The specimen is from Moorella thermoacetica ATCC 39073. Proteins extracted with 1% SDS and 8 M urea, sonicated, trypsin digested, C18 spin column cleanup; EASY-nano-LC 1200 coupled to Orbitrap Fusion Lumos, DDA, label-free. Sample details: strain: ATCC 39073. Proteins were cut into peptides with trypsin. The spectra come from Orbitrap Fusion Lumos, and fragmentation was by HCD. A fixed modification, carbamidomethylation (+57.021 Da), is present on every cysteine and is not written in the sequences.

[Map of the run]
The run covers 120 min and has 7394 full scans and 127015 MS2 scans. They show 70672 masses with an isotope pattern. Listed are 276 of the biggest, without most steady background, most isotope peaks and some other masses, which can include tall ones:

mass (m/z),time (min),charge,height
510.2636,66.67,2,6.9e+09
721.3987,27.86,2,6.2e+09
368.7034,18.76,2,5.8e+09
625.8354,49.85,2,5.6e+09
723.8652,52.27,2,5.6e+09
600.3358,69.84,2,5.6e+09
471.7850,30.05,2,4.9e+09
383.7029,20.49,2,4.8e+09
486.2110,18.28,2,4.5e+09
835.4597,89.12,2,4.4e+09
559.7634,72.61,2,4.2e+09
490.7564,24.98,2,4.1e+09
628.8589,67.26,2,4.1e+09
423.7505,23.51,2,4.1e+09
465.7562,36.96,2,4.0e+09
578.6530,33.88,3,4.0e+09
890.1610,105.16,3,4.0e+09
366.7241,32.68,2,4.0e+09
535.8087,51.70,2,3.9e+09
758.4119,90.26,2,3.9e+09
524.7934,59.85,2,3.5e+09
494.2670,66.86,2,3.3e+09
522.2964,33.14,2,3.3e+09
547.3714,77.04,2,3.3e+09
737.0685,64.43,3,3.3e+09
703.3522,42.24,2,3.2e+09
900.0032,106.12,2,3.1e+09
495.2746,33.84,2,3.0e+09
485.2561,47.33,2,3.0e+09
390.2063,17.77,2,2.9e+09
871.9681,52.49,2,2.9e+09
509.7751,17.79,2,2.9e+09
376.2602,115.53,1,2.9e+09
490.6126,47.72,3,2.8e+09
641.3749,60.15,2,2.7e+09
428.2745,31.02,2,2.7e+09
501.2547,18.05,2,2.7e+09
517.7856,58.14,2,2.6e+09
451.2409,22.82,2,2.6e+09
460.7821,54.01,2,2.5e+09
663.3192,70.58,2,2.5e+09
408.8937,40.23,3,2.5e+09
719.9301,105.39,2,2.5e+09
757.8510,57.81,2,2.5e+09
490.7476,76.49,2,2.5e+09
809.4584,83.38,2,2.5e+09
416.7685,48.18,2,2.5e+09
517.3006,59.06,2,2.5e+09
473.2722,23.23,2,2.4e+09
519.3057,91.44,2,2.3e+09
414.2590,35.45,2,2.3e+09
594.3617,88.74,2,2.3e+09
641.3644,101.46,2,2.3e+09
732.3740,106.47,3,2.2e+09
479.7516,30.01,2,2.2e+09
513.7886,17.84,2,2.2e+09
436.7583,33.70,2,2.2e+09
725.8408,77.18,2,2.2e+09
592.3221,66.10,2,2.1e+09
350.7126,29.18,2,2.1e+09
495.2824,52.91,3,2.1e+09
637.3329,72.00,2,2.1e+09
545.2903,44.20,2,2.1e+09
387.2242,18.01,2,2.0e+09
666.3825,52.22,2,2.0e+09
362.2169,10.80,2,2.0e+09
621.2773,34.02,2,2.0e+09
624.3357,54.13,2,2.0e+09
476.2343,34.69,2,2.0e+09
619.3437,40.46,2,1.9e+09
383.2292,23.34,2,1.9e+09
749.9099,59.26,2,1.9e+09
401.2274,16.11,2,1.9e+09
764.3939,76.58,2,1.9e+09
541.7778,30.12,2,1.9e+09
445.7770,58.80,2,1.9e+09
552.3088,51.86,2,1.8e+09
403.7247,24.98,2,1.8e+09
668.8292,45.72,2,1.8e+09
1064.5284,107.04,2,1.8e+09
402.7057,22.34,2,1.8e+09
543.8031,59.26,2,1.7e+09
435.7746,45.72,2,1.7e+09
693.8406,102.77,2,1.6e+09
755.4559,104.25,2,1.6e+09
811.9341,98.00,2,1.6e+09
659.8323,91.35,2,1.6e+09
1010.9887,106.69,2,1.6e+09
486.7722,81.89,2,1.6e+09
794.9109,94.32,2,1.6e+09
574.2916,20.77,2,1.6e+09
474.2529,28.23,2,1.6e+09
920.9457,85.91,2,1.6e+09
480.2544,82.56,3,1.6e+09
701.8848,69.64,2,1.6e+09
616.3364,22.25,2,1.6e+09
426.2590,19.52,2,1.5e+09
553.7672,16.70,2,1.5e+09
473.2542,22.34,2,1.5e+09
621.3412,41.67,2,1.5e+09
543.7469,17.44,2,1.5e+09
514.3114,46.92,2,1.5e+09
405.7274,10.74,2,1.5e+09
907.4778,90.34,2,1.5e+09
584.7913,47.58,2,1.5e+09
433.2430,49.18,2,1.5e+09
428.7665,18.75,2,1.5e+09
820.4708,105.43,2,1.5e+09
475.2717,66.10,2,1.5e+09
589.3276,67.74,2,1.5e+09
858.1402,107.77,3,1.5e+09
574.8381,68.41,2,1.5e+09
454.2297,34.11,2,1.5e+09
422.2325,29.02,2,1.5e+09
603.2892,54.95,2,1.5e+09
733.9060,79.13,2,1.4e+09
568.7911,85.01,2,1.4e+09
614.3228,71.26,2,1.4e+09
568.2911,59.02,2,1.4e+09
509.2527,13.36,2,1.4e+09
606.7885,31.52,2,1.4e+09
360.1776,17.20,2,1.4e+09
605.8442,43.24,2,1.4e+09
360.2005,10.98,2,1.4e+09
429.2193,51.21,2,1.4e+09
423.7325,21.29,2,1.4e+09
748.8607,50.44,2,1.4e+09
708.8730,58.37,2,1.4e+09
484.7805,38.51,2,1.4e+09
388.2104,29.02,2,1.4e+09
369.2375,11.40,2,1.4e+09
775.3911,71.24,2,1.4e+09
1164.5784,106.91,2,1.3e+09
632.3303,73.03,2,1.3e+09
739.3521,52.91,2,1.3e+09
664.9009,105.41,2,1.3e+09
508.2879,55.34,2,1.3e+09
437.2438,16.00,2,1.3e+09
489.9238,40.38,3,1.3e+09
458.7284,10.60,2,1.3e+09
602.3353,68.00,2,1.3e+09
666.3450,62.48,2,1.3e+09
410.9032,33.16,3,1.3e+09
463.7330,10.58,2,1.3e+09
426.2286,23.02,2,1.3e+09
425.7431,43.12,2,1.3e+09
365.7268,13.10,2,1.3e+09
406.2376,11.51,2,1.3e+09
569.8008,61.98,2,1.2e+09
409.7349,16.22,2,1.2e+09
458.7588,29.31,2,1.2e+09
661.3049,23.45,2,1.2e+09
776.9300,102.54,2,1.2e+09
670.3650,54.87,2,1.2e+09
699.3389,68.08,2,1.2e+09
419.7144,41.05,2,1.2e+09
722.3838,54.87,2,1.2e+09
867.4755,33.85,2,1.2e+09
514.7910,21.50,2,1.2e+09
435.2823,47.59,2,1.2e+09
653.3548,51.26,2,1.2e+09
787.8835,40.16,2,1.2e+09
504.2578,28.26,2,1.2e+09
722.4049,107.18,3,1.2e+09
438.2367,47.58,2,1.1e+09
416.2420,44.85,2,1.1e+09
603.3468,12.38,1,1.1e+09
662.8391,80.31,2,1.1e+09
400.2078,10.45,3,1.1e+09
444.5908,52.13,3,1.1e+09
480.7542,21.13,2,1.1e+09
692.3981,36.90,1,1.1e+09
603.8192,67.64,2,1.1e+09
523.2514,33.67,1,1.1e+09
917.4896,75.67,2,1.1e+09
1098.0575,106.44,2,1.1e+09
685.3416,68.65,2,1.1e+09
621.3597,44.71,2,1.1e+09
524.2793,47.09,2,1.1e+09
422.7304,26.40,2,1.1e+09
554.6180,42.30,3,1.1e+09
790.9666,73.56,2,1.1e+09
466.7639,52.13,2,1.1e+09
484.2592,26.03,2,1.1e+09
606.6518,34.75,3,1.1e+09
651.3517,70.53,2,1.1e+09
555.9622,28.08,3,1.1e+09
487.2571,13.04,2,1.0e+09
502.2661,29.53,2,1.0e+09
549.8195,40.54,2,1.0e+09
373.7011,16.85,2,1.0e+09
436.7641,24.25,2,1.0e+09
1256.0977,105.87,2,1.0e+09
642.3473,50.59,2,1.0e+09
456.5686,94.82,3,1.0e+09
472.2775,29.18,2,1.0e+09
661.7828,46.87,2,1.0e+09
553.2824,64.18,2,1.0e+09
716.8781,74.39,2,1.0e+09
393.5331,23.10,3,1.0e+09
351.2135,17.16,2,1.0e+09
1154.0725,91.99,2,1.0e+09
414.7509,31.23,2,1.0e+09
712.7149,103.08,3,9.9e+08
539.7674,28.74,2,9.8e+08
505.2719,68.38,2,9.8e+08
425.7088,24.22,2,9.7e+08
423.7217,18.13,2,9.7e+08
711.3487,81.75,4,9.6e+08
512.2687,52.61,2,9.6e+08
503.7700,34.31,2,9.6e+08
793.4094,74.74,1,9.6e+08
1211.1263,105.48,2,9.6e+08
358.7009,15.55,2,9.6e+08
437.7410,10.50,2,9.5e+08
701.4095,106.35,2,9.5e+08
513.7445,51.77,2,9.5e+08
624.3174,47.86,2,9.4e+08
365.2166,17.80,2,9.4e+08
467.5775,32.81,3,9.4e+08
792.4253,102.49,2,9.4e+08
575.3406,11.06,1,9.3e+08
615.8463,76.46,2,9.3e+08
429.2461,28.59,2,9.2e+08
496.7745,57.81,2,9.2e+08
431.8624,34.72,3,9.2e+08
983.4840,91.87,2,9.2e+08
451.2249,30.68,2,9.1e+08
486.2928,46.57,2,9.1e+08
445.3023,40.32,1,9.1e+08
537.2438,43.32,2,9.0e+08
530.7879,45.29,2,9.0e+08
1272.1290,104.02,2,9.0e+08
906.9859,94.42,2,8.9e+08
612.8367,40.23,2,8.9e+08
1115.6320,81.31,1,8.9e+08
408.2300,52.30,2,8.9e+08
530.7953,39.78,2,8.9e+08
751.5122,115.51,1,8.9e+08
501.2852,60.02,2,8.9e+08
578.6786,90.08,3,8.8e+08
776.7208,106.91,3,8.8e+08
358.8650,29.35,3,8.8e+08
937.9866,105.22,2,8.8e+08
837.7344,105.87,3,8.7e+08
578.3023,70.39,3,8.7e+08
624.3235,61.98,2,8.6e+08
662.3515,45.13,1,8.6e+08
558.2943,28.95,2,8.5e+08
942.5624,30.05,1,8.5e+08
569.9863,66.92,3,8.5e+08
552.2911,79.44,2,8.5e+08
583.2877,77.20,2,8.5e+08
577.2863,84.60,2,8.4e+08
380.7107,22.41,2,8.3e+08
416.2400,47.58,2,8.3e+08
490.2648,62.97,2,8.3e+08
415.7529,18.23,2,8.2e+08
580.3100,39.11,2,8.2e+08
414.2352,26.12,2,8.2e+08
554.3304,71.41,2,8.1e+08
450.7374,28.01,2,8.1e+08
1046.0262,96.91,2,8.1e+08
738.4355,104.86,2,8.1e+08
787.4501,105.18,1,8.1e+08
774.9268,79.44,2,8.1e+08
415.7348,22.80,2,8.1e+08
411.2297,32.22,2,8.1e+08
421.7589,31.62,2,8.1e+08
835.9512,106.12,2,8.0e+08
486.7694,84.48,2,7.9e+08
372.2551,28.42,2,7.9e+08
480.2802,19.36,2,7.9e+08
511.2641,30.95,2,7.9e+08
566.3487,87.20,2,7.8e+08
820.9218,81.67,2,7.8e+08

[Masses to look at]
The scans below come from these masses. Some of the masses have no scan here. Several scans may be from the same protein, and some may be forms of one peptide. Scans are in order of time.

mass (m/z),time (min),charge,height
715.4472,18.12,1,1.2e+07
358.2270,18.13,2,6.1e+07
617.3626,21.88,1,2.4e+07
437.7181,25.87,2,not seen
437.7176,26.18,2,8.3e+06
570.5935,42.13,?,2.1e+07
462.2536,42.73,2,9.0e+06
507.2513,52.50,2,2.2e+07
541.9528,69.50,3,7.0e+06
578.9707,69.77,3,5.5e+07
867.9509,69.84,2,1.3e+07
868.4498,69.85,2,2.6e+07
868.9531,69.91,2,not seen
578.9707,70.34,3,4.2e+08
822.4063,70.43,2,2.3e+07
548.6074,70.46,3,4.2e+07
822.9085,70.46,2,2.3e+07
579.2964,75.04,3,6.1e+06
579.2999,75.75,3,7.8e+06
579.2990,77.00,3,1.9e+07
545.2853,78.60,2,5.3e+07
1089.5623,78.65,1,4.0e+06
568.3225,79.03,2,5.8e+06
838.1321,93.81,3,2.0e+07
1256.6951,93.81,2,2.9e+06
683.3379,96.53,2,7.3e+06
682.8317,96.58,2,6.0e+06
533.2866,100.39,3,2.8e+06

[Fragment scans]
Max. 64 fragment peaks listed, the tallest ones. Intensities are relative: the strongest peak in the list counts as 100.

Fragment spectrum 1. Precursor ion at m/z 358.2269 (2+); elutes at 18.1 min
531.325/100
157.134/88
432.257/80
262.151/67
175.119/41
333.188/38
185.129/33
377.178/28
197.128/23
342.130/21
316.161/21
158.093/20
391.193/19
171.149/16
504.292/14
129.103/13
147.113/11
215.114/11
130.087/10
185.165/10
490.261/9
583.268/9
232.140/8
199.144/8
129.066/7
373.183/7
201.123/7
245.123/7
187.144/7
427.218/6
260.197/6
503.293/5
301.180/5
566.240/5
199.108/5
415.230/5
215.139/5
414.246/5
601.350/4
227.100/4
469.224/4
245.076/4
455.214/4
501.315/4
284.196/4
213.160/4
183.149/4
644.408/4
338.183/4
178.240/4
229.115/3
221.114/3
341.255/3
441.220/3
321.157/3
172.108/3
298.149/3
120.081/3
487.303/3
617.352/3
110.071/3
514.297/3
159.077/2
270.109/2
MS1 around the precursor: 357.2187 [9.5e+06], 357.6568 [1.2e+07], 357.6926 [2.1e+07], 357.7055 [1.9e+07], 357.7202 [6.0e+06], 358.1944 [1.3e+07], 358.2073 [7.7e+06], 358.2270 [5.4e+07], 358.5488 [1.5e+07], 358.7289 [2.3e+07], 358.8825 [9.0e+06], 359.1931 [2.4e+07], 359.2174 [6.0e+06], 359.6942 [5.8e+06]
Marked peaks: 175.12 [y(1)]; 232.14 [y(2)]; 333.19 [y(3)]; 432.26 [y(4)]; 531.33 [y(5)]; 644.41 [y(6)]; 185.13 [b(2)]; 284.20 [b(3)]; 158.09 [y(1)-NH3]; 215.11 [y(2)-NH3]; 316.16 [y(3)-NH3]; 414.25 [y(4)-H2O]; 415.23 [y(4)-NH3]; 514.30 [y(5)-NH3]; 157.13 [a(2)]; 159.08 [TG internal]; 171.15 [VV-CO internal]; 185.17 [LV-CO internal]; 199.14 [VV internal]; 201.12 [VT internal]; 213.16 [LV internal]
Assignment: ALVVTGR
Probability: 99%
Protein: Iron-containing alcohol dehydrogenase (Moth_1024, Q2RJQ1)

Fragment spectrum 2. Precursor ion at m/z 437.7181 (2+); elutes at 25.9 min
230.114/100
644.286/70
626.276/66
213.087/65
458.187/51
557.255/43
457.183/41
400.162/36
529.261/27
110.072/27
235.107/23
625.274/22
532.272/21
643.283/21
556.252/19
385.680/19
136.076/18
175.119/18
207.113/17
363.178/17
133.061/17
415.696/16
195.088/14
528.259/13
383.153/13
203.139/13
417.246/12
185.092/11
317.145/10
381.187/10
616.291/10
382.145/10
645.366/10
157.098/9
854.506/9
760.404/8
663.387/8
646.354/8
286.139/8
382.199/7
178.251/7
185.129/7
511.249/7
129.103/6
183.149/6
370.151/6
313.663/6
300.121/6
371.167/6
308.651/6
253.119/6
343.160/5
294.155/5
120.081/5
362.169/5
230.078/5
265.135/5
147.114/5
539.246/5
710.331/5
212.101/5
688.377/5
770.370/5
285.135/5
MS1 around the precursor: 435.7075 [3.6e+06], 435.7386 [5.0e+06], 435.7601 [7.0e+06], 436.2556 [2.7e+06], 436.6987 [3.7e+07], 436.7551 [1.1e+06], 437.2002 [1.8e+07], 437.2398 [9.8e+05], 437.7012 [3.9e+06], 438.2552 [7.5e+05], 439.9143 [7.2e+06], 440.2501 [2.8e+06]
Marked peaks: 175.12 [y(1)]; 417.25 [y(3)]; 532.27 [y(4)]; 645.37 [y(5)]; 230.08 [b(2)]; 343.16 [b(3)]; 458.19 [b(4)]
Assignment: NDLDIER
Probability: 85%
Protein: Transcriptional regulator, CdaR family (Moth_2351, Q2RG03)

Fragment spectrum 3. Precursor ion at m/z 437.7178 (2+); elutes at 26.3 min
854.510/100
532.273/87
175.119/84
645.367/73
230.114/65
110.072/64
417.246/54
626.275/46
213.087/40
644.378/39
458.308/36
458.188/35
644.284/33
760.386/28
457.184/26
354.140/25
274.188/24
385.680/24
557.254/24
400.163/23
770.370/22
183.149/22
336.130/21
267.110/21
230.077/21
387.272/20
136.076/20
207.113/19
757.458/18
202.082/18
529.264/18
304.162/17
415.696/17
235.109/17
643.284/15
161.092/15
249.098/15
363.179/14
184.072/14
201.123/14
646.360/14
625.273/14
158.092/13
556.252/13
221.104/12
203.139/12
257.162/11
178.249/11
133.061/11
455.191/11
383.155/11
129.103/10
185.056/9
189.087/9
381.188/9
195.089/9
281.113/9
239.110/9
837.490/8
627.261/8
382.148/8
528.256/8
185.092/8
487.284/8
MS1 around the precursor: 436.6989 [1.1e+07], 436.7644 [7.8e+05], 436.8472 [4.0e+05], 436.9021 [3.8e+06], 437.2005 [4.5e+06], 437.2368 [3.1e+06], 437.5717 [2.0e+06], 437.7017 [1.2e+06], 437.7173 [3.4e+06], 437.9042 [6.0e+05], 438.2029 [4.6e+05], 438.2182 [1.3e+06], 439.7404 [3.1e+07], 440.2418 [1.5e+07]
The same precursor as scan 2 and at about the same time. Recurring here: that scan's b(2), b(4), y(1), y(3) and y(4).
Marked peaks: 175.12 [y(1)]; 304.16 [y(2)]; 417.25 [y(3)]; 532.27 [y(4)]; 760.39 [y(6)]; 230.08 [b(2)]; 458.19 [b(4)]; 158.09 [y(1)-NH3]; 202.08 [a(2)]
Assignment: NDLDIER
Probability: 95%
Protein: Transcriptional regulator, CdaR family (Moth_2351, Q2RG03)
Further peaks fit a co-eluting peptide: TSEHPLGEAIVR [z=3] - 189.09 [b(2)]; 274.19 [y(2)]; 387.27 [y(3)]; 455.19 [b(4)]; 458.31 [y(4)]; 644.38 [y(6)]; 757.46 [y(7)]; 854.51 [y(8)]

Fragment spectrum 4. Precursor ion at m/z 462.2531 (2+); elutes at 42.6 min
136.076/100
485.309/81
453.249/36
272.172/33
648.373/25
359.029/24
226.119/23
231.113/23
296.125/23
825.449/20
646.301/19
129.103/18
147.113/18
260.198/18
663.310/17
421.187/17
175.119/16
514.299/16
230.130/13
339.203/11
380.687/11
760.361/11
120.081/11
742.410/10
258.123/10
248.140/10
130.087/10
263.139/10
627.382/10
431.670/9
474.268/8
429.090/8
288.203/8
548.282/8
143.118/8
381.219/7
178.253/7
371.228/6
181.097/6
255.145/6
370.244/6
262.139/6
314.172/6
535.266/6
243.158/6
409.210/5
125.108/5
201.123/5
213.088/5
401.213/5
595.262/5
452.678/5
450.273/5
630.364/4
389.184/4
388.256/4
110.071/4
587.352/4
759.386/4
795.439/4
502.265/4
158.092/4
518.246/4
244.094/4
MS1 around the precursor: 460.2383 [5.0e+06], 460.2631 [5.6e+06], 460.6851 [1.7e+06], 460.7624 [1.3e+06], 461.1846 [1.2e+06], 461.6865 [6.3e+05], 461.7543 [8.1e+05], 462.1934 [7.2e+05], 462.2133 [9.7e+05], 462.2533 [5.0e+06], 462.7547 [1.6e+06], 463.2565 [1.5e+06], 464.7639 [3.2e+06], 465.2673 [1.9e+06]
Marked peaks: 147.11 [y(1)]; 260.20 [y(2)]; 388.26 [y(3)]; 485.31 [y(4)]; 243.16 [y(4) 2+]; 648.37 [y(5)]; 795.44 [y(6)]; 129.10 [y(1)-H2O]; 130.09 [y(1)-NH3]; 370.24 [y(3)-H2O]; 371.23 [y(3)-NH3]; 258.12 [b(2)-H2O]; 421.19 [b(3)-H2O]; 646.30 [b(5)-H2O]; 759.39 [b(6)-H2O]; 760.36 [b(6)-NH3]; 248.14 [a(2)]; 453.25 [parent-H2O 2+]; 226.12 [PQ internal]; 339.20 [PQL internal]; 389.18 [YPQ internal]; 502.27 [YPQL internal]; 120.08 [F immonium]; 136.08 [Y immonium]
Assignment: QFYPQLK
Probability: 99%
Protein: Transcriptional regulator, CdaR family (Moth_2351, Q2RG03)

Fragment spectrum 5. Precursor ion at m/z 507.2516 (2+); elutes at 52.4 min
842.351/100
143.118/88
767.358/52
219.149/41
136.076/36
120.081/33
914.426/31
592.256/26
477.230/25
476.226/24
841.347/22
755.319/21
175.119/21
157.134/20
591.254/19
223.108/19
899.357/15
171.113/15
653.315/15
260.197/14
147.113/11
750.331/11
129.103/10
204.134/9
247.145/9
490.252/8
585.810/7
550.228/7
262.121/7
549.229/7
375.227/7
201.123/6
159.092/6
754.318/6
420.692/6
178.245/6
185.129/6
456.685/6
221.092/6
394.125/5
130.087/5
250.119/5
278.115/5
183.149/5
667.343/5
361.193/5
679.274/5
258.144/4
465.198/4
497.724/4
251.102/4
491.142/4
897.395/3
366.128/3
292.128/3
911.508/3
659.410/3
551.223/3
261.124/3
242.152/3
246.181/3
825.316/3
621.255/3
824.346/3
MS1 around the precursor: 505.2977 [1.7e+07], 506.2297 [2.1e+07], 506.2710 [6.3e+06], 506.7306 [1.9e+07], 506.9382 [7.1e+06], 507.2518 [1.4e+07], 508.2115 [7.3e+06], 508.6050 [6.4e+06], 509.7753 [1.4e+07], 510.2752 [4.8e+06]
Marked peaks: 147.11 [y(1)]; 260.20 [y(2)]; 375.23 [y(3)]; 490.25 [y(4)]; 653.32 [y(5)]; 767.36 [y(6)]; 914.43 [y(7)]; 247.15 [b(2)]; 129.10 [y(1)-H2O]; 130.09 [y(1)-NH3]; 750.33 [y(6)-NH3]; 897.40 [y(7)-NH3]; 219.15 [a(2)]; 394.13 [YDD internal]; 120.08 [F immonium]; 136.08 [Y immonium]
Assignment: VFNYDDLK
Probability: 99%
Protein: Transcriptional regulator, CdaR family (Moth_2351, Q2RG03)

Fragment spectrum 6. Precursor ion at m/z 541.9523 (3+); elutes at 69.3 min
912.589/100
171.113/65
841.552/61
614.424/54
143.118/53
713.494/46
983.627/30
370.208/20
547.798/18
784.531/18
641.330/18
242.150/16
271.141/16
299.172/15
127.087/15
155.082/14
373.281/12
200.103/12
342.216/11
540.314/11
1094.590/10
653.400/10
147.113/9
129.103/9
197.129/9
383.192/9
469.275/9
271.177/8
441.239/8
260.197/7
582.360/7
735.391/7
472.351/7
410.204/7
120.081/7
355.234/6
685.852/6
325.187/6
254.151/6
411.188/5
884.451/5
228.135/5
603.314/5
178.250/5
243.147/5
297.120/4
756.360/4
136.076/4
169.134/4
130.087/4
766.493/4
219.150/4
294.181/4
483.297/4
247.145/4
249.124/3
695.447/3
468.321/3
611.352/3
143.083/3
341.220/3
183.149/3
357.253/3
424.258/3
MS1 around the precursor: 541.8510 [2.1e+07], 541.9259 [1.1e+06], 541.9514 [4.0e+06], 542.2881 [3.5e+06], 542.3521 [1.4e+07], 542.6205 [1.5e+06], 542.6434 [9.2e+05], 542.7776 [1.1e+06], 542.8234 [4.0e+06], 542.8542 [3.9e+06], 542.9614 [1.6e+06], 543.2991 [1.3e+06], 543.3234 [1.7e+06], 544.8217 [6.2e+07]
Marked peaks: 147.11 [y(1)]; 294.18 [y(2)]; 641.33 [y(5)]; 756.36 [y(6)]; 884.45 [y(7)]; 1094.59 [y(9)]; 547.80 [y(9) 2+]; 685.85 [y(11) 2+]; 735.39 [y(12) 2+]; 155.08 [b(2)]; 254.15 [b(3)]; 129.10 [y(1)-H2O]; 130.09 [y(1)-NH3]; 603.31 [y(10)-H2O 2+]; 127.09 [a(2)]; 120.08 [F immonium]; 136.08 [Y immonium]
Assignment: GPVFEPLKDPSYFK
Probability: 99%
Protein: Molybdopterin-guanine dinucleotide biosynthesis protein A-like protein (Moth_0363, Q2RLJ2)
Further peaks fit a co-eluting peptide: VAAGAVAAVLLK [z=2] - 171.11 [b(2)]; 242.15 [b(3)]; 260.20 [y(2)]; 299.17 [b(4)]; 370.21 [b(5)]; 373.28 [y(3)]; 469.28 [b(6)]; 472.35 [y(4)]; 540.31 [b(7)]; 611.35 [b(8)]; 614.42 [y(6)]; 713.49 [y(7)]; 784.53 [y(8)]; 841.55 [y(9)]; 912.59 [y(10)]; 983.63 [y(11)]

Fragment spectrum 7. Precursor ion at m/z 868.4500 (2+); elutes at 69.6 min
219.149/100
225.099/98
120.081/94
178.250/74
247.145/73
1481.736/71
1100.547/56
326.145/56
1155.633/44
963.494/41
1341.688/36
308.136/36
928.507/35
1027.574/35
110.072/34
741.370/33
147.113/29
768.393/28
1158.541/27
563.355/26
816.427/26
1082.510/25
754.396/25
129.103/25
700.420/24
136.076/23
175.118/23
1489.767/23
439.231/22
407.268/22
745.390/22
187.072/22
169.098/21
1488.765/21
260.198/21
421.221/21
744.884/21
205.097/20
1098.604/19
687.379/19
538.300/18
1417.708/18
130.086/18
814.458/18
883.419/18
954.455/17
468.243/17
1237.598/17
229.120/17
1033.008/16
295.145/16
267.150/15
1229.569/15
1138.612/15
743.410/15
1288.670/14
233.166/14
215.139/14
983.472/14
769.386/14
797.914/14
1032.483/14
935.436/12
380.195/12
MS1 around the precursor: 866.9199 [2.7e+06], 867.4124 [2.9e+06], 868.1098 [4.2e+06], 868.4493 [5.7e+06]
Marked peaks: 147.11 [y(1)]; 260.20 [y(2)]; 407.27 [y(3)]; 563.36 [y(5)]; 700.42 [y(6)]; 814.46 [y(7)]; 928.51 [y(8)]; 1027.57 [y(9)]; 1098.60 [y(10)]; 1155.63 [y(11)]; 1341.69 [y(13)]; 1488.77 [y(14)]; 744.88 [y(14) 2+]; 247.15 [b(2)]; 1229.57 [b(12)]; 129.10 [y(1)-H2O]; 130.09 [y(1)-NH3]; 1138.61 [y(11)-NH3]; 219.15 [a(2)]; 110.07 [H immonium]; 120.08 [F immonium]; 745.39 [y(14) 2+ isotope]; 1489.77 [y(14) isotope]
Assignment: VFFGEGAVNNHGVFLK selected as M+1
Probability: 99%
Protein: Iron-containing alcohol dehydrogenase (Moth_1024, Q2RJQ1)

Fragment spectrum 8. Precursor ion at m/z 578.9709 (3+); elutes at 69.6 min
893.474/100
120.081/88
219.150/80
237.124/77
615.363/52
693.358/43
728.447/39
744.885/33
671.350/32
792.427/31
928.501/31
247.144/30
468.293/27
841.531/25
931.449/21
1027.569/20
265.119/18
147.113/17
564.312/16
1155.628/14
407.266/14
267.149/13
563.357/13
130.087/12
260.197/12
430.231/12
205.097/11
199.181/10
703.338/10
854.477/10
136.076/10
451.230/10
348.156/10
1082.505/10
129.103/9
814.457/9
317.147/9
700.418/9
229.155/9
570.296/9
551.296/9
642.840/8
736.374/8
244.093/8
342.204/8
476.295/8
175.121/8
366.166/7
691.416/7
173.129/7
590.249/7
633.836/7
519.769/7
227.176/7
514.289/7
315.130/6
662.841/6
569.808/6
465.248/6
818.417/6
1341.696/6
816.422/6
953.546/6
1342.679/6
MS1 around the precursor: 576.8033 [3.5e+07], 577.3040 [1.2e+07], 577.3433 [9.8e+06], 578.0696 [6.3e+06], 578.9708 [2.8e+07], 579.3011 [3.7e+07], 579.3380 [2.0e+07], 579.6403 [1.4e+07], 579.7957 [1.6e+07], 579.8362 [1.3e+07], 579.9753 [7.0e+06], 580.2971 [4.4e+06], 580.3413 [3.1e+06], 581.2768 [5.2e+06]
Marked peaks: 147.11 [y(1)]; 260.20 [y(2)]; 407.27 [y(3)]; 563.36 [y(5)]; 700.42 [y(6)]; 814.46 [y(7)]; 928.50 [y(8)]; 1027.57 [y(9)]; 514.29 [y(9) 2+]; 1155.63 [y(11)]; 642.84 [y(12) 2+]; 1341.70 [y(13)]; 671.35 [y(13) 2+]; 744.89 [y(14) 2+]; 818.42 [y(15) 2+]; 247.14 [b(2)]; 129.10 [y(1)-H2O]; 130.09 [y(1)-NH3]; 569.81 [y(11)-NH3 2+]; 633.84 [y(12)-H2O 2+]; 662.84 [y(13)-NH3 2+]; 736.37 [y(14)-NH3 2+]; 219.15 [a(2)]; 205.10 [FG internal]; 244.09 [GEG internal]; 315.13 [GEGA internal]; 120.08 [F immonium]
Assignment: VFFGEGAVNNHGVFLK
Probability: 99%
Protein: Iron-containing alcohol dehydrogenase (Moth_1024, Q2RJQ1)
Further peaks fit a co-eluting peptide: TYTVELFER [z=2] - 175.12 [y(1)]; 265.12 [b(2)]; 366.17 [b(3)]; 451.23 [y(3)]; 564.31 [y(4)]; 693.36 [y(5)]; 792.43 [y(6)]; 893.47 [y(7)]

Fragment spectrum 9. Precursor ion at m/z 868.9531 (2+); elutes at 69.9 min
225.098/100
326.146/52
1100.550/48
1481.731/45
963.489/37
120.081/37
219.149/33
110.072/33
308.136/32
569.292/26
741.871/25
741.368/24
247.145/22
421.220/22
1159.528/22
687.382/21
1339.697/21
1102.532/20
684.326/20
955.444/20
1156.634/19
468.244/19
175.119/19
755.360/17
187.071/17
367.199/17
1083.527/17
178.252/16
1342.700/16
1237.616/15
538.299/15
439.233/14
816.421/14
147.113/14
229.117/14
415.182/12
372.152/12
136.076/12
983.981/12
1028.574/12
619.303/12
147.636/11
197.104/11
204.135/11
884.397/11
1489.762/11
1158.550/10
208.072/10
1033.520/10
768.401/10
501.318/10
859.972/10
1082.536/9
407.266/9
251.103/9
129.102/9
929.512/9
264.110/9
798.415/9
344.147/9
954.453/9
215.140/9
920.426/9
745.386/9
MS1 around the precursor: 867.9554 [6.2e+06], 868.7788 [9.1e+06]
Marked peaks: none made
Assignment: unknown

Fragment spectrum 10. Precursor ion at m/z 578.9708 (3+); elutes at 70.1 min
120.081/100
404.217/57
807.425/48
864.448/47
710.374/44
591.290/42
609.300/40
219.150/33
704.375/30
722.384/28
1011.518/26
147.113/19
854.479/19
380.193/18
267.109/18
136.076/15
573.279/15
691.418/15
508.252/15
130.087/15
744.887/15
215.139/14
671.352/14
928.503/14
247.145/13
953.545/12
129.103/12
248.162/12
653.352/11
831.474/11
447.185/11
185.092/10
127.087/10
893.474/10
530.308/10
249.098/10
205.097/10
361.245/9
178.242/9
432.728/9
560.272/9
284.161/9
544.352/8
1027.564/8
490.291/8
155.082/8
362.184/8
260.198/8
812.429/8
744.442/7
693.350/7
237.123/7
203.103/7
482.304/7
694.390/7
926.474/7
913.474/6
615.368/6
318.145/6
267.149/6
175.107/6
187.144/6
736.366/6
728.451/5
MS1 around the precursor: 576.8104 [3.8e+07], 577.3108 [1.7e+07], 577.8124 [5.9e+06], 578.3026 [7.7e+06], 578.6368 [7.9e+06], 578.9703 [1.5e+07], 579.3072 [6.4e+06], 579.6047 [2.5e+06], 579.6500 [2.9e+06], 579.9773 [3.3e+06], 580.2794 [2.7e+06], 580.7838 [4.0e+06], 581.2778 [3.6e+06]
The same precursor as scan 8 and at about the same time. The peaks in common include that scan's b(2), y(1), y(2), y(8), y(9), y(13) 2+ and y(14) 2+.
Marked peaks: 147.11 [y(1)]; 260.20 [y(2)]; 928.50 [y(8)]; 1027.56 [y(9)]; 671.35 [y(13) 2+]; 744.89 [y(14) 2+]; 247.15 [b(2)]; 129.10 [y(1)-H2O]; 130.09 [y(1)-NH3]; 736.37 [y(14)-NH3 2+]; 219.15 [a(2)]; 120.08 [F immonium]
Assignment: VFFGEGAVNNHGVFLK
Probability: 90%
Protein: Iron-containing alcohol dehydrogenase (Moth_1024, Q2RJQ1)
Further peaks fit a co-eluting peptide: EHLQTLFGPGYELTK [z=3] - 248.16 [y(2)]; 267.11 [b(2)]; 361.25 [y(3)]; 380.19 [b(3)]; 490.29 [y(4)]; 508.25 [b(4)]; 609.30 [b(5)]; 653.35 [y(5)]; 710.37 [y(6)]; 722.38 [b(6)]; 807.43 [y(7)]; 864.45 [y(8)]; 926.47 [b(8)]; 1011.52 [y(9)]

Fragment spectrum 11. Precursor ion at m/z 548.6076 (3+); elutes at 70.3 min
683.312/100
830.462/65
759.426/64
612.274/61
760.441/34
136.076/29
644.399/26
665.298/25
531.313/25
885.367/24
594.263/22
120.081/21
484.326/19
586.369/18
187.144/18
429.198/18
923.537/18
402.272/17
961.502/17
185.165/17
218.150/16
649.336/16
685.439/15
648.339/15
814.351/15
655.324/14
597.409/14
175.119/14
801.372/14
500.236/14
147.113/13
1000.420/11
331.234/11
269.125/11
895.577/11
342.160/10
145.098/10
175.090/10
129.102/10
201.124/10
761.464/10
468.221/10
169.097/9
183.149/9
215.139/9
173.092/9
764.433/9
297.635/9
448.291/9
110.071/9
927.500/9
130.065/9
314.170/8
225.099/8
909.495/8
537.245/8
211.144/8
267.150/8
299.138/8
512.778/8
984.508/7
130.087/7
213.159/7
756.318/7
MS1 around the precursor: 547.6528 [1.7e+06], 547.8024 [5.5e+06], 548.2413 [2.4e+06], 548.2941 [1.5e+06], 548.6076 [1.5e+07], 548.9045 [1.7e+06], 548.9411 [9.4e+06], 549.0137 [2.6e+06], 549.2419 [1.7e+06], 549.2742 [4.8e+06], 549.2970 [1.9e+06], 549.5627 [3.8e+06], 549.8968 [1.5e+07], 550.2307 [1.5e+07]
Marked peaks: 147.11 [y(1)]; 218.15 [y(2)]; 331.23 [y(3)]; 402.27 [y(4)]; 531.31 [y(5)]; 644.40 [y(6)]; 759.43 [y(7)]; 830.46 [y(8)]; 961.50 [y(9)]; 225.10 [b(2)]; 468.22 [b(5)]; 612.27 [b(7)]; 683.31 [b(8)]; 342.16 [b(8) 2+]; 814.35 [b(9)]; 1000.42 [b(11)]; 129.10 [y(1)-H2O]; 130.09 [y(1)-NH3]; 201.12 [y(2)-NH3]; 537.25 [b(6)-H2O]; 269.13 [b(6)-H2O 2+]; 594.26 [b(7)-H2O]; 297.64 [b(7)-H2O 2+]; 665.30 [b(8)-H2O]; 145.10 [AT-CO internal]; 173.09 [AT internal]; 314.17 [IEA internal]; 429.20 [ADIE internal]; 110.07 [H immonium]
Assignment: HSATASGAMADIEALAK
Probability: 99%
Protein: Iron-containing alcohol dehydrogenase (Moth_1024, Q2RJQ1)

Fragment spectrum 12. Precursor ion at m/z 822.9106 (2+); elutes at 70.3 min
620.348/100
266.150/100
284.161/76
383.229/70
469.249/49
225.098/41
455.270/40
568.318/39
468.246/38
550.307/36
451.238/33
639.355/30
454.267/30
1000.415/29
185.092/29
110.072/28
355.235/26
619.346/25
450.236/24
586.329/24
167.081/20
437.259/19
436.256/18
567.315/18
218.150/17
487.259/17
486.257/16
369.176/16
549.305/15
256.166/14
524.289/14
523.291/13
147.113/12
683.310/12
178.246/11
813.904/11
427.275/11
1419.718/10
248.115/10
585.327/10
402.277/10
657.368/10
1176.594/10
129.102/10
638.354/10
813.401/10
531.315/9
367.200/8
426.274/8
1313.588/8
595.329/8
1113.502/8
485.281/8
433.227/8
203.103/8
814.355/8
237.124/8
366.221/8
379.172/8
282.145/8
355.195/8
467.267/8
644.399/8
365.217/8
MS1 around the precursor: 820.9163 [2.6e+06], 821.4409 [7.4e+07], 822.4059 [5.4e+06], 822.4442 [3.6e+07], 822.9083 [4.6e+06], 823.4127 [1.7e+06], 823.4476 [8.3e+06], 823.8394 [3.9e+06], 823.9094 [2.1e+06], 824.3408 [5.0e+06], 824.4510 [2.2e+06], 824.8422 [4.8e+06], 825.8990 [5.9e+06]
Marked peaks: 147.11 [y(1)]; 218.15 [y(2)]; 531.32 [y(5)]; 644.40 [y(6)]; 1176.59 [y(12)]; 1419.72 [y(15)]; 225.10 [b(2)]; 683.31 [b(8)]; 814.36 [b(9)]; 1000.42 [b(11)]; 1113.50 [b(12)]; 1313.59 [b(14)]; 129.10 [y(1)-H2O]; 379.17 [b(4)-H2O]; 813.40 [parent-H2O 2+]; 110.07 [H immonium]; 813.90 [parent-H2O 2+ isotope]
Assignment: HSATASGAMADIEALAK selected as M+1
Probability: 99%
Protein: Iron-containing alcohol dehydrogenase (Moth_1024, Q2RJQ1)

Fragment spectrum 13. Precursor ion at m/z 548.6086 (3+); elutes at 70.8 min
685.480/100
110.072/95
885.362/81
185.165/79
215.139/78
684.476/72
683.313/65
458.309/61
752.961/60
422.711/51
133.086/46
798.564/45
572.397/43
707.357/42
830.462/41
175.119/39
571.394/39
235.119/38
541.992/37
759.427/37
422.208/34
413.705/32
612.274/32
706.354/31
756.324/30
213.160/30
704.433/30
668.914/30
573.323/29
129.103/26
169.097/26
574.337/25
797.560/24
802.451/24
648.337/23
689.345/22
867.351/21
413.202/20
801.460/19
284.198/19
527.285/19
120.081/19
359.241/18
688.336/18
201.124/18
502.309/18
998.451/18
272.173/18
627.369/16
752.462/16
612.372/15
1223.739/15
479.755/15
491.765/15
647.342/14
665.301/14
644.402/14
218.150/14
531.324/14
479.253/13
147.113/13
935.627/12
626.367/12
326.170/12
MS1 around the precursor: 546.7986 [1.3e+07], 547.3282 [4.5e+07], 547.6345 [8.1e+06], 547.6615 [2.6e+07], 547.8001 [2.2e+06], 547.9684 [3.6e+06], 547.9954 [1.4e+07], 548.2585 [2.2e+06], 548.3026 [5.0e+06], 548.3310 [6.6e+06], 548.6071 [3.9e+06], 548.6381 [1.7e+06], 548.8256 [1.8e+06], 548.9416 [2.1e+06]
The same precursor as scan 11 and at about the same time. The peaks in common include that scan's b(7), b(8), y(1), y(2), y(6), y(7) and y(8).
Marked peaks: 147.11 [y(1)]; 218.15 [y(2)]; 644.40 [y(6)]; 759.43 [y(7)]; 830.46 [y(8)]; 612.27 [b(7)]; 683.31 [b(8)]; 129.10 [y(1)-H2O]; 201.12 [y(2)-NH3]; 627.37 [y(6)-NH3]; 665.30 [b(8)-H2O]; 110.07 [H immonium]
Assignment: HSATASGAMADIEALAK
Probability: 99%
Protein: Iron-containing alcohol dehydrogenase (Moth_1024, Q2RJQ1)
Further peaks fit a co-eluting peptide: HPAIGTEHILLGILR [z=3] - 175.12 [y(1)]; 235.12 [b(2)]; 458.31 [y(4)]; 571.39 [y(5)]; 684.48 [y(6)]; 706.35 [b(7)]; 797.56 [y(7)]

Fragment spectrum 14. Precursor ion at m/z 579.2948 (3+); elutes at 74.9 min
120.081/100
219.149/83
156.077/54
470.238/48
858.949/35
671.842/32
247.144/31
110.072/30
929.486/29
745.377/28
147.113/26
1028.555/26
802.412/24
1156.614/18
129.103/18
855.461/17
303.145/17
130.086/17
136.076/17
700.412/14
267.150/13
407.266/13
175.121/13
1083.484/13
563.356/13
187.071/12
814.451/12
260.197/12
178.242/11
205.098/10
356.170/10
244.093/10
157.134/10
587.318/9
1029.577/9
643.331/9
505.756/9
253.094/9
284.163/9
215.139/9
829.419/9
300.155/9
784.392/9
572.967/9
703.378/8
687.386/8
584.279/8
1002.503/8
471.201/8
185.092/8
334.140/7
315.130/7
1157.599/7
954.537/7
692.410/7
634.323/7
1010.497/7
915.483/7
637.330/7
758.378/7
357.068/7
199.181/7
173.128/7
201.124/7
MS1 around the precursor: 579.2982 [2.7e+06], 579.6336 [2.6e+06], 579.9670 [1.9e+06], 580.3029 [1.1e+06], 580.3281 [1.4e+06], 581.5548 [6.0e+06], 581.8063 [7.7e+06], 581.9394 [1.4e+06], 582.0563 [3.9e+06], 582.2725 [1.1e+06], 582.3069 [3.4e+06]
Compared with scan 8, the neutral mass is about 0.97 Da heavier. The peaks in common include that scan's b(2), y(1), y(2), y(3), y(5), y(6) and y(7). Shifted by that mass, divided by the ion's charge: that scan's y(8) to 929.49, y(9) to 1028.56, y(11) to 1156.61, y(12) 2+ to 643.33, y(13) 2+ to 671.84.
Marked peaks: 147.11 [y(1)]; 260.20 [y(2)]; 407.27 [y(3)]; 563.36 [y(5)]; 700.41 [y(6)]; 814.45 [y(7)]; 929.49 [y(8)]; 1028.56 [y(9)]; 1156.61 [y(11)]; 643.33 [y(12) 2+]; 671.84 [y(13) 2+]; 745.38 [y(14) 2+]; 247.14 [b(2)]; 129.10 [y(1)-H2O]; 130.09 [y(1)-NH3]; 634.32 [y(12)-H2O 2+]; 219.15 [a(2)]; 187.07 [GE internal]; 205.10 [FG internal]; 244.09 [GEG internal]; 315.13 [GEGA internal]; 334.14 [FGE internal]; 110.07 [H immonium]; 120.08 [F immonium]
Assignment: VFFGEGAVN[Deamidated]NHGVFLK
Probability: 85%
Also possible: VFFGEGAVNN[Deamidated]HGVFLK, probability 5%
Too few site-determining ions to place the modification firmly.
Protein: Iron-containing alcohol dehydrogenase (Moth_1024, Q2RJQ1)

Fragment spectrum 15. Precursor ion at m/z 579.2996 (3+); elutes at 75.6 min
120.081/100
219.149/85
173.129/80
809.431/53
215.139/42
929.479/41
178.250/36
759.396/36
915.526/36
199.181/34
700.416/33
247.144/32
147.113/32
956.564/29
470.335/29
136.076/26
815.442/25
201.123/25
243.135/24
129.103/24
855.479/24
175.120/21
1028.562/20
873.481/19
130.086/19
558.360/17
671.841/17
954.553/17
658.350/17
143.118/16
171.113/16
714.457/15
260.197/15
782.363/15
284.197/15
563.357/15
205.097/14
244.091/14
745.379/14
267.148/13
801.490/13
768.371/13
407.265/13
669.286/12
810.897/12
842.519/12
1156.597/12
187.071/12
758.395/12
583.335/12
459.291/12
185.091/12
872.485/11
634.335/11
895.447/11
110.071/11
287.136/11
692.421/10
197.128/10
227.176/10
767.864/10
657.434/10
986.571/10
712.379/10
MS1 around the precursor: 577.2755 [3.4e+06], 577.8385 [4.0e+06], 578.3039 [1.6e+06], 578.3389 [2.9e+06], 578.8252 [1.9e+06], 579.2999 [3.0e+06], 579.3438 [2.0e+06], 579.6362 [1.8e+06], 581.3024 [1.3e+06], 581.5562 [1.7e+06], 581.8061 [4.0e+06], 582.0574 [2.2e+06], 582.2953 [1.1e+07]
The same precursor as scan 14. A modification may sit on another residue here, which would move the fragments between the two sites. Shared peaks include that scan's y(2), y(3), y(5), y(6), y(8), y(9), y(13) 2+ and y(14) 2+.
Marked peaks: 147.11 [y(1)]; 260.20 [y(2)]; 407.27 [y(3)]; 563.36 [y(5)]; 700.42 [y(6)]; 815.44 [y(7)]; 929.48 [y(8)]; 1028.56 [y(9)]; 671.84 [y(13) 2+]; 745.38 [y(14) 2+]; 247.14 [b(2)]; 129.10 [y(1)-H2O]; 130.09 [y(1)-NH3]; 219.15 [a(2)]; 244.09 [GEG internal]; 110.07 [H immonium]; 120.08 [F immonium]
Assignment: VFFGEGAVNN[Deamidated]HGVFLK
Probability: 95%
Protein: Iron-containing alcohol dehydrogenase (Moth_1024, Q2RJQ1)

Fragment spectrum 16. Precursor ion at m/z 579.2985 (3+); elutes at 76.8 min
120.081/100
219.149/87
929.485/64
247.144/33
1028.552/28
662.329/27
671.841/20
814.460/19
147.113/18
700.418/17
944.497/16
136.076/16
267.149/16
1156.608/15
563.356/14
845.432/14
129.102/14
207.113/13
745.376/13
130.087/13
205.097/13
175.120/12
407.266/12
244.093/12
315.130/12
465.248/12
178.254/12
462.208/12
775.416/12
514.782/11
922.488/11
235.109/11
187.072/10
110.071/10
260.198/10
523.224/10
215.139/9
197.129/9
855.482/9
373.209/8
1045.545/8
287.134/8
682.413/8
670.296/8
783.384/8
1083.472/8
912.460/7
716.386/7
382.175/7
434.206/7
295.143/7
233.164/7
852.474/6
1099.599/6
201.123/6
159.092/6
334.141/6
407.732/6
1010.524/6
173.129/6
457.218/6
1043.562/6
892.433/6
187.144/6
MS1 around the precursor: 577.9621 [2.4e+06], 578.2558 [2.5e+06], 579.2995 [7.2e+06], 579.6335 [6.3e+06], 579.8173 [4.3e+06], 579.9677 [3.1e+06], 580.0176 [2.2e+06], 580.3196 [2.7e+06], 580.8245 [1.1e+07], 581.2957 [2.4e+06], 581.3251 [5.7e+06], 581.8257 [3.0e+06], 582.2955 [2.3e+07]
Same precursor as scan 15. A modification may sit on another residue here, which would move the fragments between the two sites. Shared peaks include scan 15's y(2), y(3), y(5), y(6), y(8), y(9), y(13) 2+ and y(14) 2+.
Marked peaks: 147.11 [y(1)]; 260.20 [y(2)]; 407.27 [y(3)]; 563.36 [y(5)]; 700.42 [y(6)]; 814.46 [y(7)]; 407.73 [y(7) 2+]; 929.49 [y(8)]; 465.25 [y(8) 2+]; 1028.55 [y(9)]; 514.78 [y(9) 2+]; 1099.60 [y(10)]; 1156.61 [y(11)]; 671.84 [y(13) 2+]; 745.38 [y(14) 2+]; 247.14 [b(2)]; 129.10 [y(1)-H2O]; 130.09 [y(1)-NH3]; 912.46 [y(8)-NH3]; 219.15 [a(2)]; 187.07 [GE internal]; 205.10 [FG internal]; 244.09 [GEG internal]; 267.15 [FF-CO internal]; 295.14 [FF internal]; 315.13 [GEGA internal]; 334.14 [FGE internal]; 110.07 [H immonium]; 120.08 [F immonium]
Assignment: VFFGEGAVN[Deamidated]NHGVFLK
Probability: 98%
Protein: Iron-containing alcohol dehydrogenase (Moth_1024, Q2RJQ1)

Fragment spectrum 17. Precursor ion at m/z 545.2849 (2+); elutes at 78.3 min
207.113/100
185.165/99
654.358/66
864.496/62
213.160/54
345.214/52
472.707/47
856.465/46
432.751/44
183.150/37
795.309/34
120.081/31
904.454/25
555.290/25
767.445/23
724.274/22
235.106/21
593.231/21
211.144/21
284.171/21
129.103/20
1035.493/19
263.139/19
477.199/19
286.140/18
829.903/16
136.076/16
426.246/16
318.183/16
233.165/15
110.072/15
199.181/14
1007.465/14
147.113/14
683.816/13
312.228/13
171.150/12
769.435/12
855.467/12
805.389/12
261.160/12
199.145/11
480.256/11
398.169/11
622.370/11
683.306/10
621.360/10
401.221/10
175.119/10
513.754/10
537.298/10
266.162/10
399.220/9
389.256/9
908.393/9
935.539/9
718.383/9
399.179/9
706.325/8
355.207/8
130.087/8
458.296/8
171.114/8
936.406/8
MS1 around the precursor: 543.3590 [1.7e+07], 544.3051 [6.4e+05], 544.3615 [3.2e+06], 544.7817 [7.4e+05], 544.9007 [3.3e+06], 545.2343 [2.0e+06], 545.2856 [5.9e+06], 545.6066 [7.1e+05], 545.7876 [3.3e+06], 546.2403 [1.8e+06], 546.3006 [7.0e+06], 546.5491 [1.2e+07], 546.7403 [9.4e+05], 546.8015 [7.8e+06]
Marked peaks: 147.11 [y(1)]; 345.21 [y(3)]; 458.30 [y(4)]; 621.36 [y(5)]; 855.47 [y(7)]; 235.11 [b(2)]; 129.10 [y(1)-H2O]; 130.09 [y(1)-NH3]; 207.11 [a(2)]; 120.08 [F immonium]; 136.08 [Y immonium]
Assignment: SFSFYLPTK
Probability: 99%
Protein: Iron-containing alcohol dehydrogenase (Moth_1024, Q2RJQ1)

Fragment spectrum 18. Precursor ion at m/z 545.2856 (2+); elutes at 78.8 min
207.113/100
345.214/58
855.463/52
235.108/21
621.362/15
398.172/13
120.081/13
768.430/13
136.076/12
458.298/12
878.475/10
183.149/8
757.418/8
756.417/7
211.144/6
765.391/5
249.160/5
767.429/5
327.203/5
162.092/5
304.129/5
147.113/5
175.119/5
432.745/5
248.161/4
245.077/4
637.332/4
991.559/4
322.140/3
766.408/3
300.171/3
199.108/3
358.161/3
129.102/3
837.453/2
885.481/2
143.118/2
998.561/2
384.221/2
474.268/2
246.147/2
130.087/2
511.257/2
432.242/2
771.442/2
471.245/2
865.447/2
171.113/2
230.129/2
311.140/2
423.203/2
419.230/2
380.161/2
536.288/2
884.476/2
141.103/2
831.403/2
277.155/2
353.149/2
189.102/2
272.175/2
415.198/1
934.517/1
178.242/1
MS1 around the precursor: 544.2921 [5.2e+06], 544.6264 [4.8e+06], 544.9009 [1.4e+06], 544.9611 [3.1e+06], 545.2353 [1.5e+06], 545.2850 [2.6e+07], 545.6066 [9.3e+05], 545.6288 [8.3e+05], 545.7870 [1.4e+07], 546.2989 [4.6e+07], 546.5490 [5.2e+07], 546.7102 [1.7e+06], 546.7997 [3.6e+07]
Same precursor as scan 17. The peaks in common include that scan's b(2), y(1), y(3), y(4), y(5) and y(7).
Marked peaks: 147.11 [y(1)]; 248.16 [y(2)]; 345.21 [y(3)]; 458.30 [y(4)]; 621.36 [y(5)]; 768.43 [y(6)]; 855.46 [y(7)]; 235.11 [b(2)]; 322.14 [b(3)]; 129.10 [y(1)-H2O]; 130.09 [y(1)-NH3]; 327.20 [y(3)-H2O]; 837.45 [y(7)-H2O]; 419.23 [y(7)-H2O 2+]; 304.13 [b(3)-H2O]; 207.11 [a(2)]; 171.11 [PT-CO internal]; 183.15 [LP-CO internal]; 199.11 [PT internal]; 211.14 [LP internal]; 249.16 [YL-CO internal]; 277.16 [YL internal]; 311.14 [FY internal]; 380.16 [SFY-H2O internal]; 398.17 [SFY internal]; 511.26 [SFYL internal]; 120.08 [F immonium]; 136.08 [Y immonium]
Assignment: SFSFYLPTK
Probability: 99%
Protein: Iron-containing alcohol dehydrogenase (Moth_1024, Q2RJQ1)

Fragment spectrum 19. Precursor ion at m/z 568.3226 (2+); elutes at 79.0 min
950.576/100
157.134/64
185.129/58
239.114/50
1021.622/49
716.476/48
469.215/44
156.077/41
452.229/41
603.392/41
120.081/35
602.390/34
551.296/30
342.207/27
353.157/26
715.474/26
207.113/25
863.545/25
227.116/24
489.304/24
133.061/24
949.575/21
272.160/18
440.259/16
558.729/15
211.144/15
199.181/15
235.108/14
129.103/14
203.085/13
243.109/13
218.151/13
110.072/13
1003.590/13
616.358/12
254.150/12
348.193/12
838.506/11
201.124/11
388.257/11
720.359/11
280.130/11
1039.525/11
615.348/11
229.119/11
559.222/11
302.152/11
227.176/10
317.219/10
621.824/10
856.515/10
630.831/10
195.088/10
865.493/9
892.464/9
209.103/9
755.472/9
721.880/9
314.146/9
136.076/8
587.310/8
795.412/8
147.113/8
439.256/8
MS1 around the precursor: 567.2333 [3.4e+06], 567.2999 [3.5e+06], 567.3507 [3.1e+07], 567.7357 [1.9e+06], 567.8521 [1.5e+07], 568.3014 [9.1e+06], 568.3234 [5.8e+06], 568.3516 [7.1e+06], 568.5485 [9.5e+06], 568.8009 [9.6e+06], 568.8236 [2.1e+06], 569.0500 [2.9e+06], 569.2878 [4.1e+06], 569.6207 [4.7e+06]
Marked peaks: 133.06 [y(1)]; 280.13 [y(2)]; 755.47 [b(7)]; 856.52 [b(8)]; 1003.59 [b(9)]; 838.51 [b(8)-H2O]; 120.08 [F immonium]
Assignment: KLDITLATFN
Probability: 30%
Protein: Iron-containing alcohol dehydrogenase (Moth_1024, Q2RJQ1), if the peptide is right

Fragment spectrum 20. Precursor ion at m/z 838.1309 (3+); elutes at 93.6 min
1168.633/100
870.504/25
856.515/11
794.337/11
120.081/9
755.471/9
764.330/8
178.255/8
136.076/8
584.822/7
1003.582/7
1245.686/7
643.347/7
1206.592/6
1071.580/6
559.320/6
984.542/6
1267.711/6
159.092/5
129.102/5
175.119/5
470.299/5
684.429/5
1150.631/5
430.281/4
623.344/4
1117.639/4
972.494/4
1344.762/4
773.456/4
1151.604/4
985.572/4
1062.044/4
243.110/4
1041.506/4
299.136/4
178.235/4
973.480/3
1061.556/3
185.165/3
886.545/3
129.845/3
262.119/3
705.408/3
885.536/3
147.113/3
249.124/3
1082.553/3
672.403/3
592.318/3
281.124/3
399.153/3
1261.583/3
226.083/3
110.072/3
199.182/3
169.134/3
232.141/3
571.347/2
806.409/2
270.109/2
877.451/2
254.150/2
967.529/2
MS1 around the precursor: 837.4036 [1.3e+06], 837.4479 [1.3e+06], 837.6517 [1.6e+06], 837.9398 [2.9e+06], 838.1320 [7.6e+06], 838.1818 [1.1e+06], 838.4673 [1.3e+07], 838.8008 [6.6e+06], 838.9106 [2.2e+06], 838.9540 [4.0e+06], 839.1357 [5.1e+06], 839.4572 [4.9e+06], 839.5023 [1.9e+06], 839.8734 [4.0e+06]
Marked peaks: 175.12 [y(1)]; 232.14 [y(2)]; 430.28 [y(4)]; 559.32 [y(5)]; 672.40 [y(6)]; 773.46 [y(7)]; 870.50 [y(8)]; 984.54 [y(9)]; 1071.58 [y(10)]; 1168.63 [y(11)]; 584.82 [y(11) 2+]; 1267.71 [y(12)]; 470.30 [b(4)]; 571.35 [b(5)]; 684.43 [b(6)]; 755.47 [b(7)]; 856.52 [b(8)]; 1003.58 [b(9)]; 1117.64 [b(10)]; 1245.69 [b(11)]; 623.34 [b(11) 2+]; 1344.76 [b(12)]; 967.53 [y(9)-NH3]; 1150.63 [y(11)-H2O]; 1151.60 [y(11)-NH3]; 985.57 [b(9)-H2O]; 243.11 [NQ internal]; 249.12 [TF internal]; 262.12 [FN internal]; 281.12 [PSN-H2O internal]; 299.14 [PSN internal]; 120.08 [F immonium]
Assignment: KLDITLATFNQVPSNPTLEVVGR
Probability: 99%
Protein: Iron-containing alcohol dehydrogenase (Moth_1024, Q2RJQ1)

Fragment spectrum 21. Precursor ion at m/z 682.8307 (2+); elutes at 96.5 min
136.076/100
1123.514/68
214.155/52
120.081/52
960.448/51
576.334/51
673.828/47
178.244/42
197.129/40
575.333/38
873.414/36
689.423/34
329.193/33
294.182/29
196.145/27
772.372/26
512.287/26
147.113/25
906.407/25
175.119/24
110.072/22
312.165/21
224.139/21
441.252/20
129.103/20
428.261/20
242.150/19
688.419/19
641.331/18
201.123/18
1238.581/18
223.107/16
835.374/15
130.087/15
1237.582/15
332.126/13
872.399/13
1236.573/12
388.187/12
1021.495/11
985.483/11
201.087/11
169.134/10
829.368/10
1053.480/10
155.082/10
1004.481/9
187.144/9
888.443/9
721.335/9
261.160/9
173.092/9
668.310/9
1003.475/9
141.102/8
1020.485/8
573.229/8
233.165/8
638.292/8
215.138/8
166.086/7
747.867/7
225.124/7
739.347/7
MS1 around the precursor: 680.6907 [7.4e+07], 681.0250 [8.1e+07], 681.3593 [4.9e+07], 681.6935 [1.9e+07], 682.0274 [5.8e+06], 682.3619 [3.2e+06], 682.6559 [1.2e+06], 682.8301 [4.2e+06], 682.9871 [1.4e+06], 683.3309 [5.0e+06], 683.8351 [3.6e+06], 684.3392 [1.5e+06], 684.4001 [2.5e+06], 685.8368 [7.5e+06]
Marked peaks: 147.11 [y(1)]; 294.18 [y(2)]; 441.25 [y(3)]; 512.29 [y(4)]; 641.33 [y(5)]; 772.37 [y(6)]; 873.41 [y(7)]; 960.45 [y(8)]; 1123.51 [y(9)]; 242.15 [b(2)]; 129.10 [y(1)-H2O]; 130.09 [y(1)-NH3]; 312.17 [y(5)-H2O 2+]; 224.14 [b(2)-H2O]; 225.12 [b(2)-NH3]; 388.19 [b(3)-NH3]; 835.37 [b(7)-H2O]; 906.41 [b(8)-H2O]; 1053.48 [b(9)-H2O]; 214.16 [a(2)]; 673.83 [parent-H2O 2+]; 173.09 [EA-CO internal]; 201.09 [EA internal]; 332.13 [MEA internal]; 120.08 [F immonium]; 136.08 [Y immonium]
Assignment: QLYSTMEAFFK
Probability: 99%
Protein: Transcriptional regulator, CdaR family (Moth_2351, Q2RG03)

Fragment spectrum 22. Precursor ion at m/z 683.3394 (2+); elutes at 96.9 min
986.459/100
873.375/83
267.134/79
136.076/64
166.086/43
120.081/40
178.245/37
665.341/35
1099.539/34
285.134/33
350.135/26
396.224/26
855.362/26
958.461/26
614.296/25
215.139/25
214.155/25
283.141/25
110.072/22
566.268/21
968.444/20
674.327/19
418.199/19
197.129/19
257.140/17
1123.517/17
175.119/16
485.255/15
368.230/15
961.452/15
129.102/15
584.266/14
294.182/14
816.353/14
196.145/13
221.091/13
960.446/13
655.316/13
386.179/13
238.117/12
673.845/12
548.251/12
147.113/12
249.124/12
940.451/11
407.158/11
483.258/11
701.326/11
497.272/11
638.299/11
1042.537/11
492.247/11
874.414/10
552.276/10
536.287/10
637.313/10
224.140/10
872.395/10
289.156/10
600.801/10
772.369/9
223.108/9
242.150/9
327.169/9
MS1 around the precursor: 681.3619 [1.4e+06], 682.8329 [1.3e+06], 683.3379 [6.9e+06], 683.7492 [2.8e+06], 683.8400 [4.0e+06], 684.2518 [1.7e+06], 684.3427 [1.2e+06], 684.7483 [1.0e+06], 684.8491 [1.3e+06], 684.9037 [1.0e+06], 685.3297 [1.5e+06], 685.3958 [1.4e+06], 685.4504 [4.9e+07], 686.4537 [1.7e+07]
Marked peaks: 147.11 [y(1)]; 294.18 [y(2)]; 772.37 [y(6)]; 960.45 [y(8)]; 1123.52 [y(9)]; 242.15 [b(2)]; 492.25 [b(4)]; 129.10 [y(1)-H2O]; 224.14 [b(2)-H2O]; 214.16 [a(2)]; 120.08 [F immonium]; 136.08 [Y immonium]; 961.45 [y(8) isotope]
Assignment: QLYSTMEAFFK selected as M+1
Probability: 70%
Protein: Transcriptional regulator, CdaR family (Moth_2351, Q2RG03), if the peptide is right

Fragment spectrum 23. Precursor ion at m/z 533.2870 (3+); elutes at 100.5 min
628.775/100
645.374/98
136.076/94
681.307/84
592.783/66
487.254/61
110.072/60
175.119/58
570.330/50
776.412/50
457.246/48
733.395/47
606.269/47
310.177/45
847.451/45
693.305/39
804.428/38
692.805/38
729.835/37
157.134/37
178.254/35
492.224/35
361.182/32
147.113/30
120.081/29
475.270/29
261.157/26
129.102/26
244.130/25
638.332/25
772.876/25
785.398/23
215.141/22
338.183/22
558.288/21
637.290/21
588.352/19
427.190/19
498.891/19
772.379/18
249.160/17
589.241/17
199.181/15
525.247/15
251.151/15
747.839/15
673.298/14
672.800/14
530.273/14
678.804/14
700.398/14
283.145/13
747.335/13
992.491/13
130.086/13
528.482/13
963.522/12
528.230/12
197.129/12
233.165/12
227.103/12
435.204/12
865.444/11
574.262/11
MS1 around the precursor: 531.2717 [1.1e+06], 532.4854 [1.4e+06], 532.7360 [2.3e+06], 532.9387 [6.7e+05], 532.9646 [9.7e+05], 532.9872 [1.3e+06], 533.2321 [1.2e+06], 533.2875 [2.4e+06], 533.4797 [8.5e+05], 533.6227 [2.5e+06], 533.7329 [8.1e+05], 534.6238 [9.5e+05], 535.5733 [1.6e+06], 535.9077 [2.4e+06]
Marked peaks: 147.11 [y(1)]; 310.18 [y(2)]; 457.25 [y(3)]; 570.33 [y(4)]; 733.40 [y(5)]; 804.43 [y(6)]; 992.49 [y(8)]; 129.10 [y(1)-H2O]; 130.09 [y(1)-NH3]; 475.27 [b(4)-H2O]; 588.35 [b(5)-H2O]; 645.37 [b(6)-H2O]; 776.41 [b(7)-H2O]; 847.45 [b(8)-H2O]; 215.14 [a(2)]; 110.07 [H immonium]; 120.08 [F immonium]; 136.08 [Y immonium]
Assignment: ELLHLGMAYLFYK
Probability: 99%
Protein: Transcriptional regulator, CdaR family (Moth_2351, Q2RG03)

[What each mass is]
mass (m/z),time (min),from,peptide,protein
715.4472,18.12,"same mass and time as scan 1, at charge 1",ALVVTGR,Iron-containing alcohol dehydrogenase (Q2RJQ1)
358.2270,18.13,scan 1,ALVVTGR,Iron-containing alcohol dehydrogenase (Q2RJQ1)
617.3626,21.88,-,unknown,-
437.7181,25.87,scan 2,NDLDIER,"Transcriptional regulator, CdaR family (Q2RG03)"
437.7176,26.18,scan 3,NDLDIER,"Transcriptional regulator, CdaR family (Q2RG03)"
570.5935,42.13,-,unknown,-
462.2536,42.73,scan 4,QFYPQLK,"Transcriptional regulator, CdaR family (Q2RG03)"
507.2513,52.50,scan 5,VFNYDDLK,"Transcriptional regulator, CdaR family (Q2RG03)"
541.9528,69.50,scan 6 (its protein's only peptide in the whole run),GPVFEPLKDPSYFK,Molybdopterin-guanine dinucleotide biosynthesis protein A-like protein (Q2RLJ2) (rests on one peptide)
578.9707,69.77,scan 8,VFFGEGAVNNHGVFLK,Iron-containing alcohol dehydrogenase (Q2RJQ1)
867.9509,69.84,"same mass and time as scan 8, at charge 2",VFFGEGAVNNHGVFLK,Iron-containing alcohol dehydrogenase (Q2RJQ1)
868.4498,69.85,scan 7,VFFGEGAVNNHGVFLK selected as M+1,Iron-containing alcohol dehydrogenase (Q2RJQ1)
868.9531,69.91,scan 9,unknown,-
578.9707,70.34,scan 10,VFFGEGAVNNHGVFLK,Iron-containing alcohol dehydrogenase (Q2RJQ1)
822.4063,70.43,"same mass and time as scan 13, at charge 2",HSATASGAMADIEALAK,Iron-containing alcohol dehydrogenase (Q2RJQ1)
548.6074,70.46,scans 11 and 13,HSATASGAMADIEALAK,Iron-containing alcohol dehydrogenase (Q2RJQ1)
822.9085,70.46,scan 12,HSATASGAMADIEALAK selected as M+1,Iron-containing alcohol dehydrogenase (Q2RJQ1)
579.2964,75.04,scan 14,VFFGEGAVN[Deamidated]NHGVFLK (site uncertain),Iron-containing alcohol dehydrogenase (Q2RJQ1)
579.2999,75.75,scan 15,VFFGEGAVNN[Deamidated]HGVFLK,Iron-containing alcohol dehydrogenase (Q2RJQ1)
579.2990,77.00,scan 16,VFFGEGAVN[Deamidated]NHGVFLK,Iron-containing alcohol dehydrogenase (Q2RJQ1)
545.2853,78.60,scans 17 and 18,SFSFYLPTK,Iron-containing alcohol dehydrogenase (Q2RJQ1)
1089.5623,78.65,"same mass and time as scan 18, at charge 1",SFSFYLPTK,Iron-containing alcohol dehydrogenase (Q2RJQ1)
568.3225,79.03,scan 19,KLDITLATFN (only a guess),"Iron-containing alcohol dehydrogenase (Q2RJQ1), if the peptide is right"
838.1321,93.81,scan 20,KLDITLATFNQVPSNPTLEVVGR,Iron-containing alcohol dehydrogenase (Q2RJQ1)
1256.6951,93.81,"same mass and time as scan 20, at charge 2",KLDITLATFNQVPSNPTLEVVGR,Iron-containing alcohol dehydrogenase (Q2RJQ1)
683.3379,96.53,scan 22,QLYSTMEAFFK selected as M+1 (uncertain),"Transcriptional regulator, CdaR family (Q2RG03), if the peptide is right"
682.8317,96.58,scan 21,QLYSTMEAFFK,"Transcriptional regulator, CdaR family (Q2RG03)"
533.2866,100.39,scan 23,ELLHLGMAYLFYK,"Transcriptional regulator, CdaR family (Q2RG03)"

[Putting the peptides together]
- Scans 1, 7, 8, 10, 11, 12, 13, 14, 15, 16, 17, 18 and 20: 5 peptides of Iron-containing alcohol dehydrogenase (Moth_1024, Q2RJQ1). These scans cover residues 2-26 and 32-78 of its 366 residues. Scan 19 may belong here too.
- Scans 2, 3, 4, 5, 21 and 23: 5 peptides of Transcriptional regulator, CdaR family (Moth_2351, Q2RG03). These scans cover residues 276-290, 324-341 and 374-386 of its 390 residues. Scan 22 may belong here too.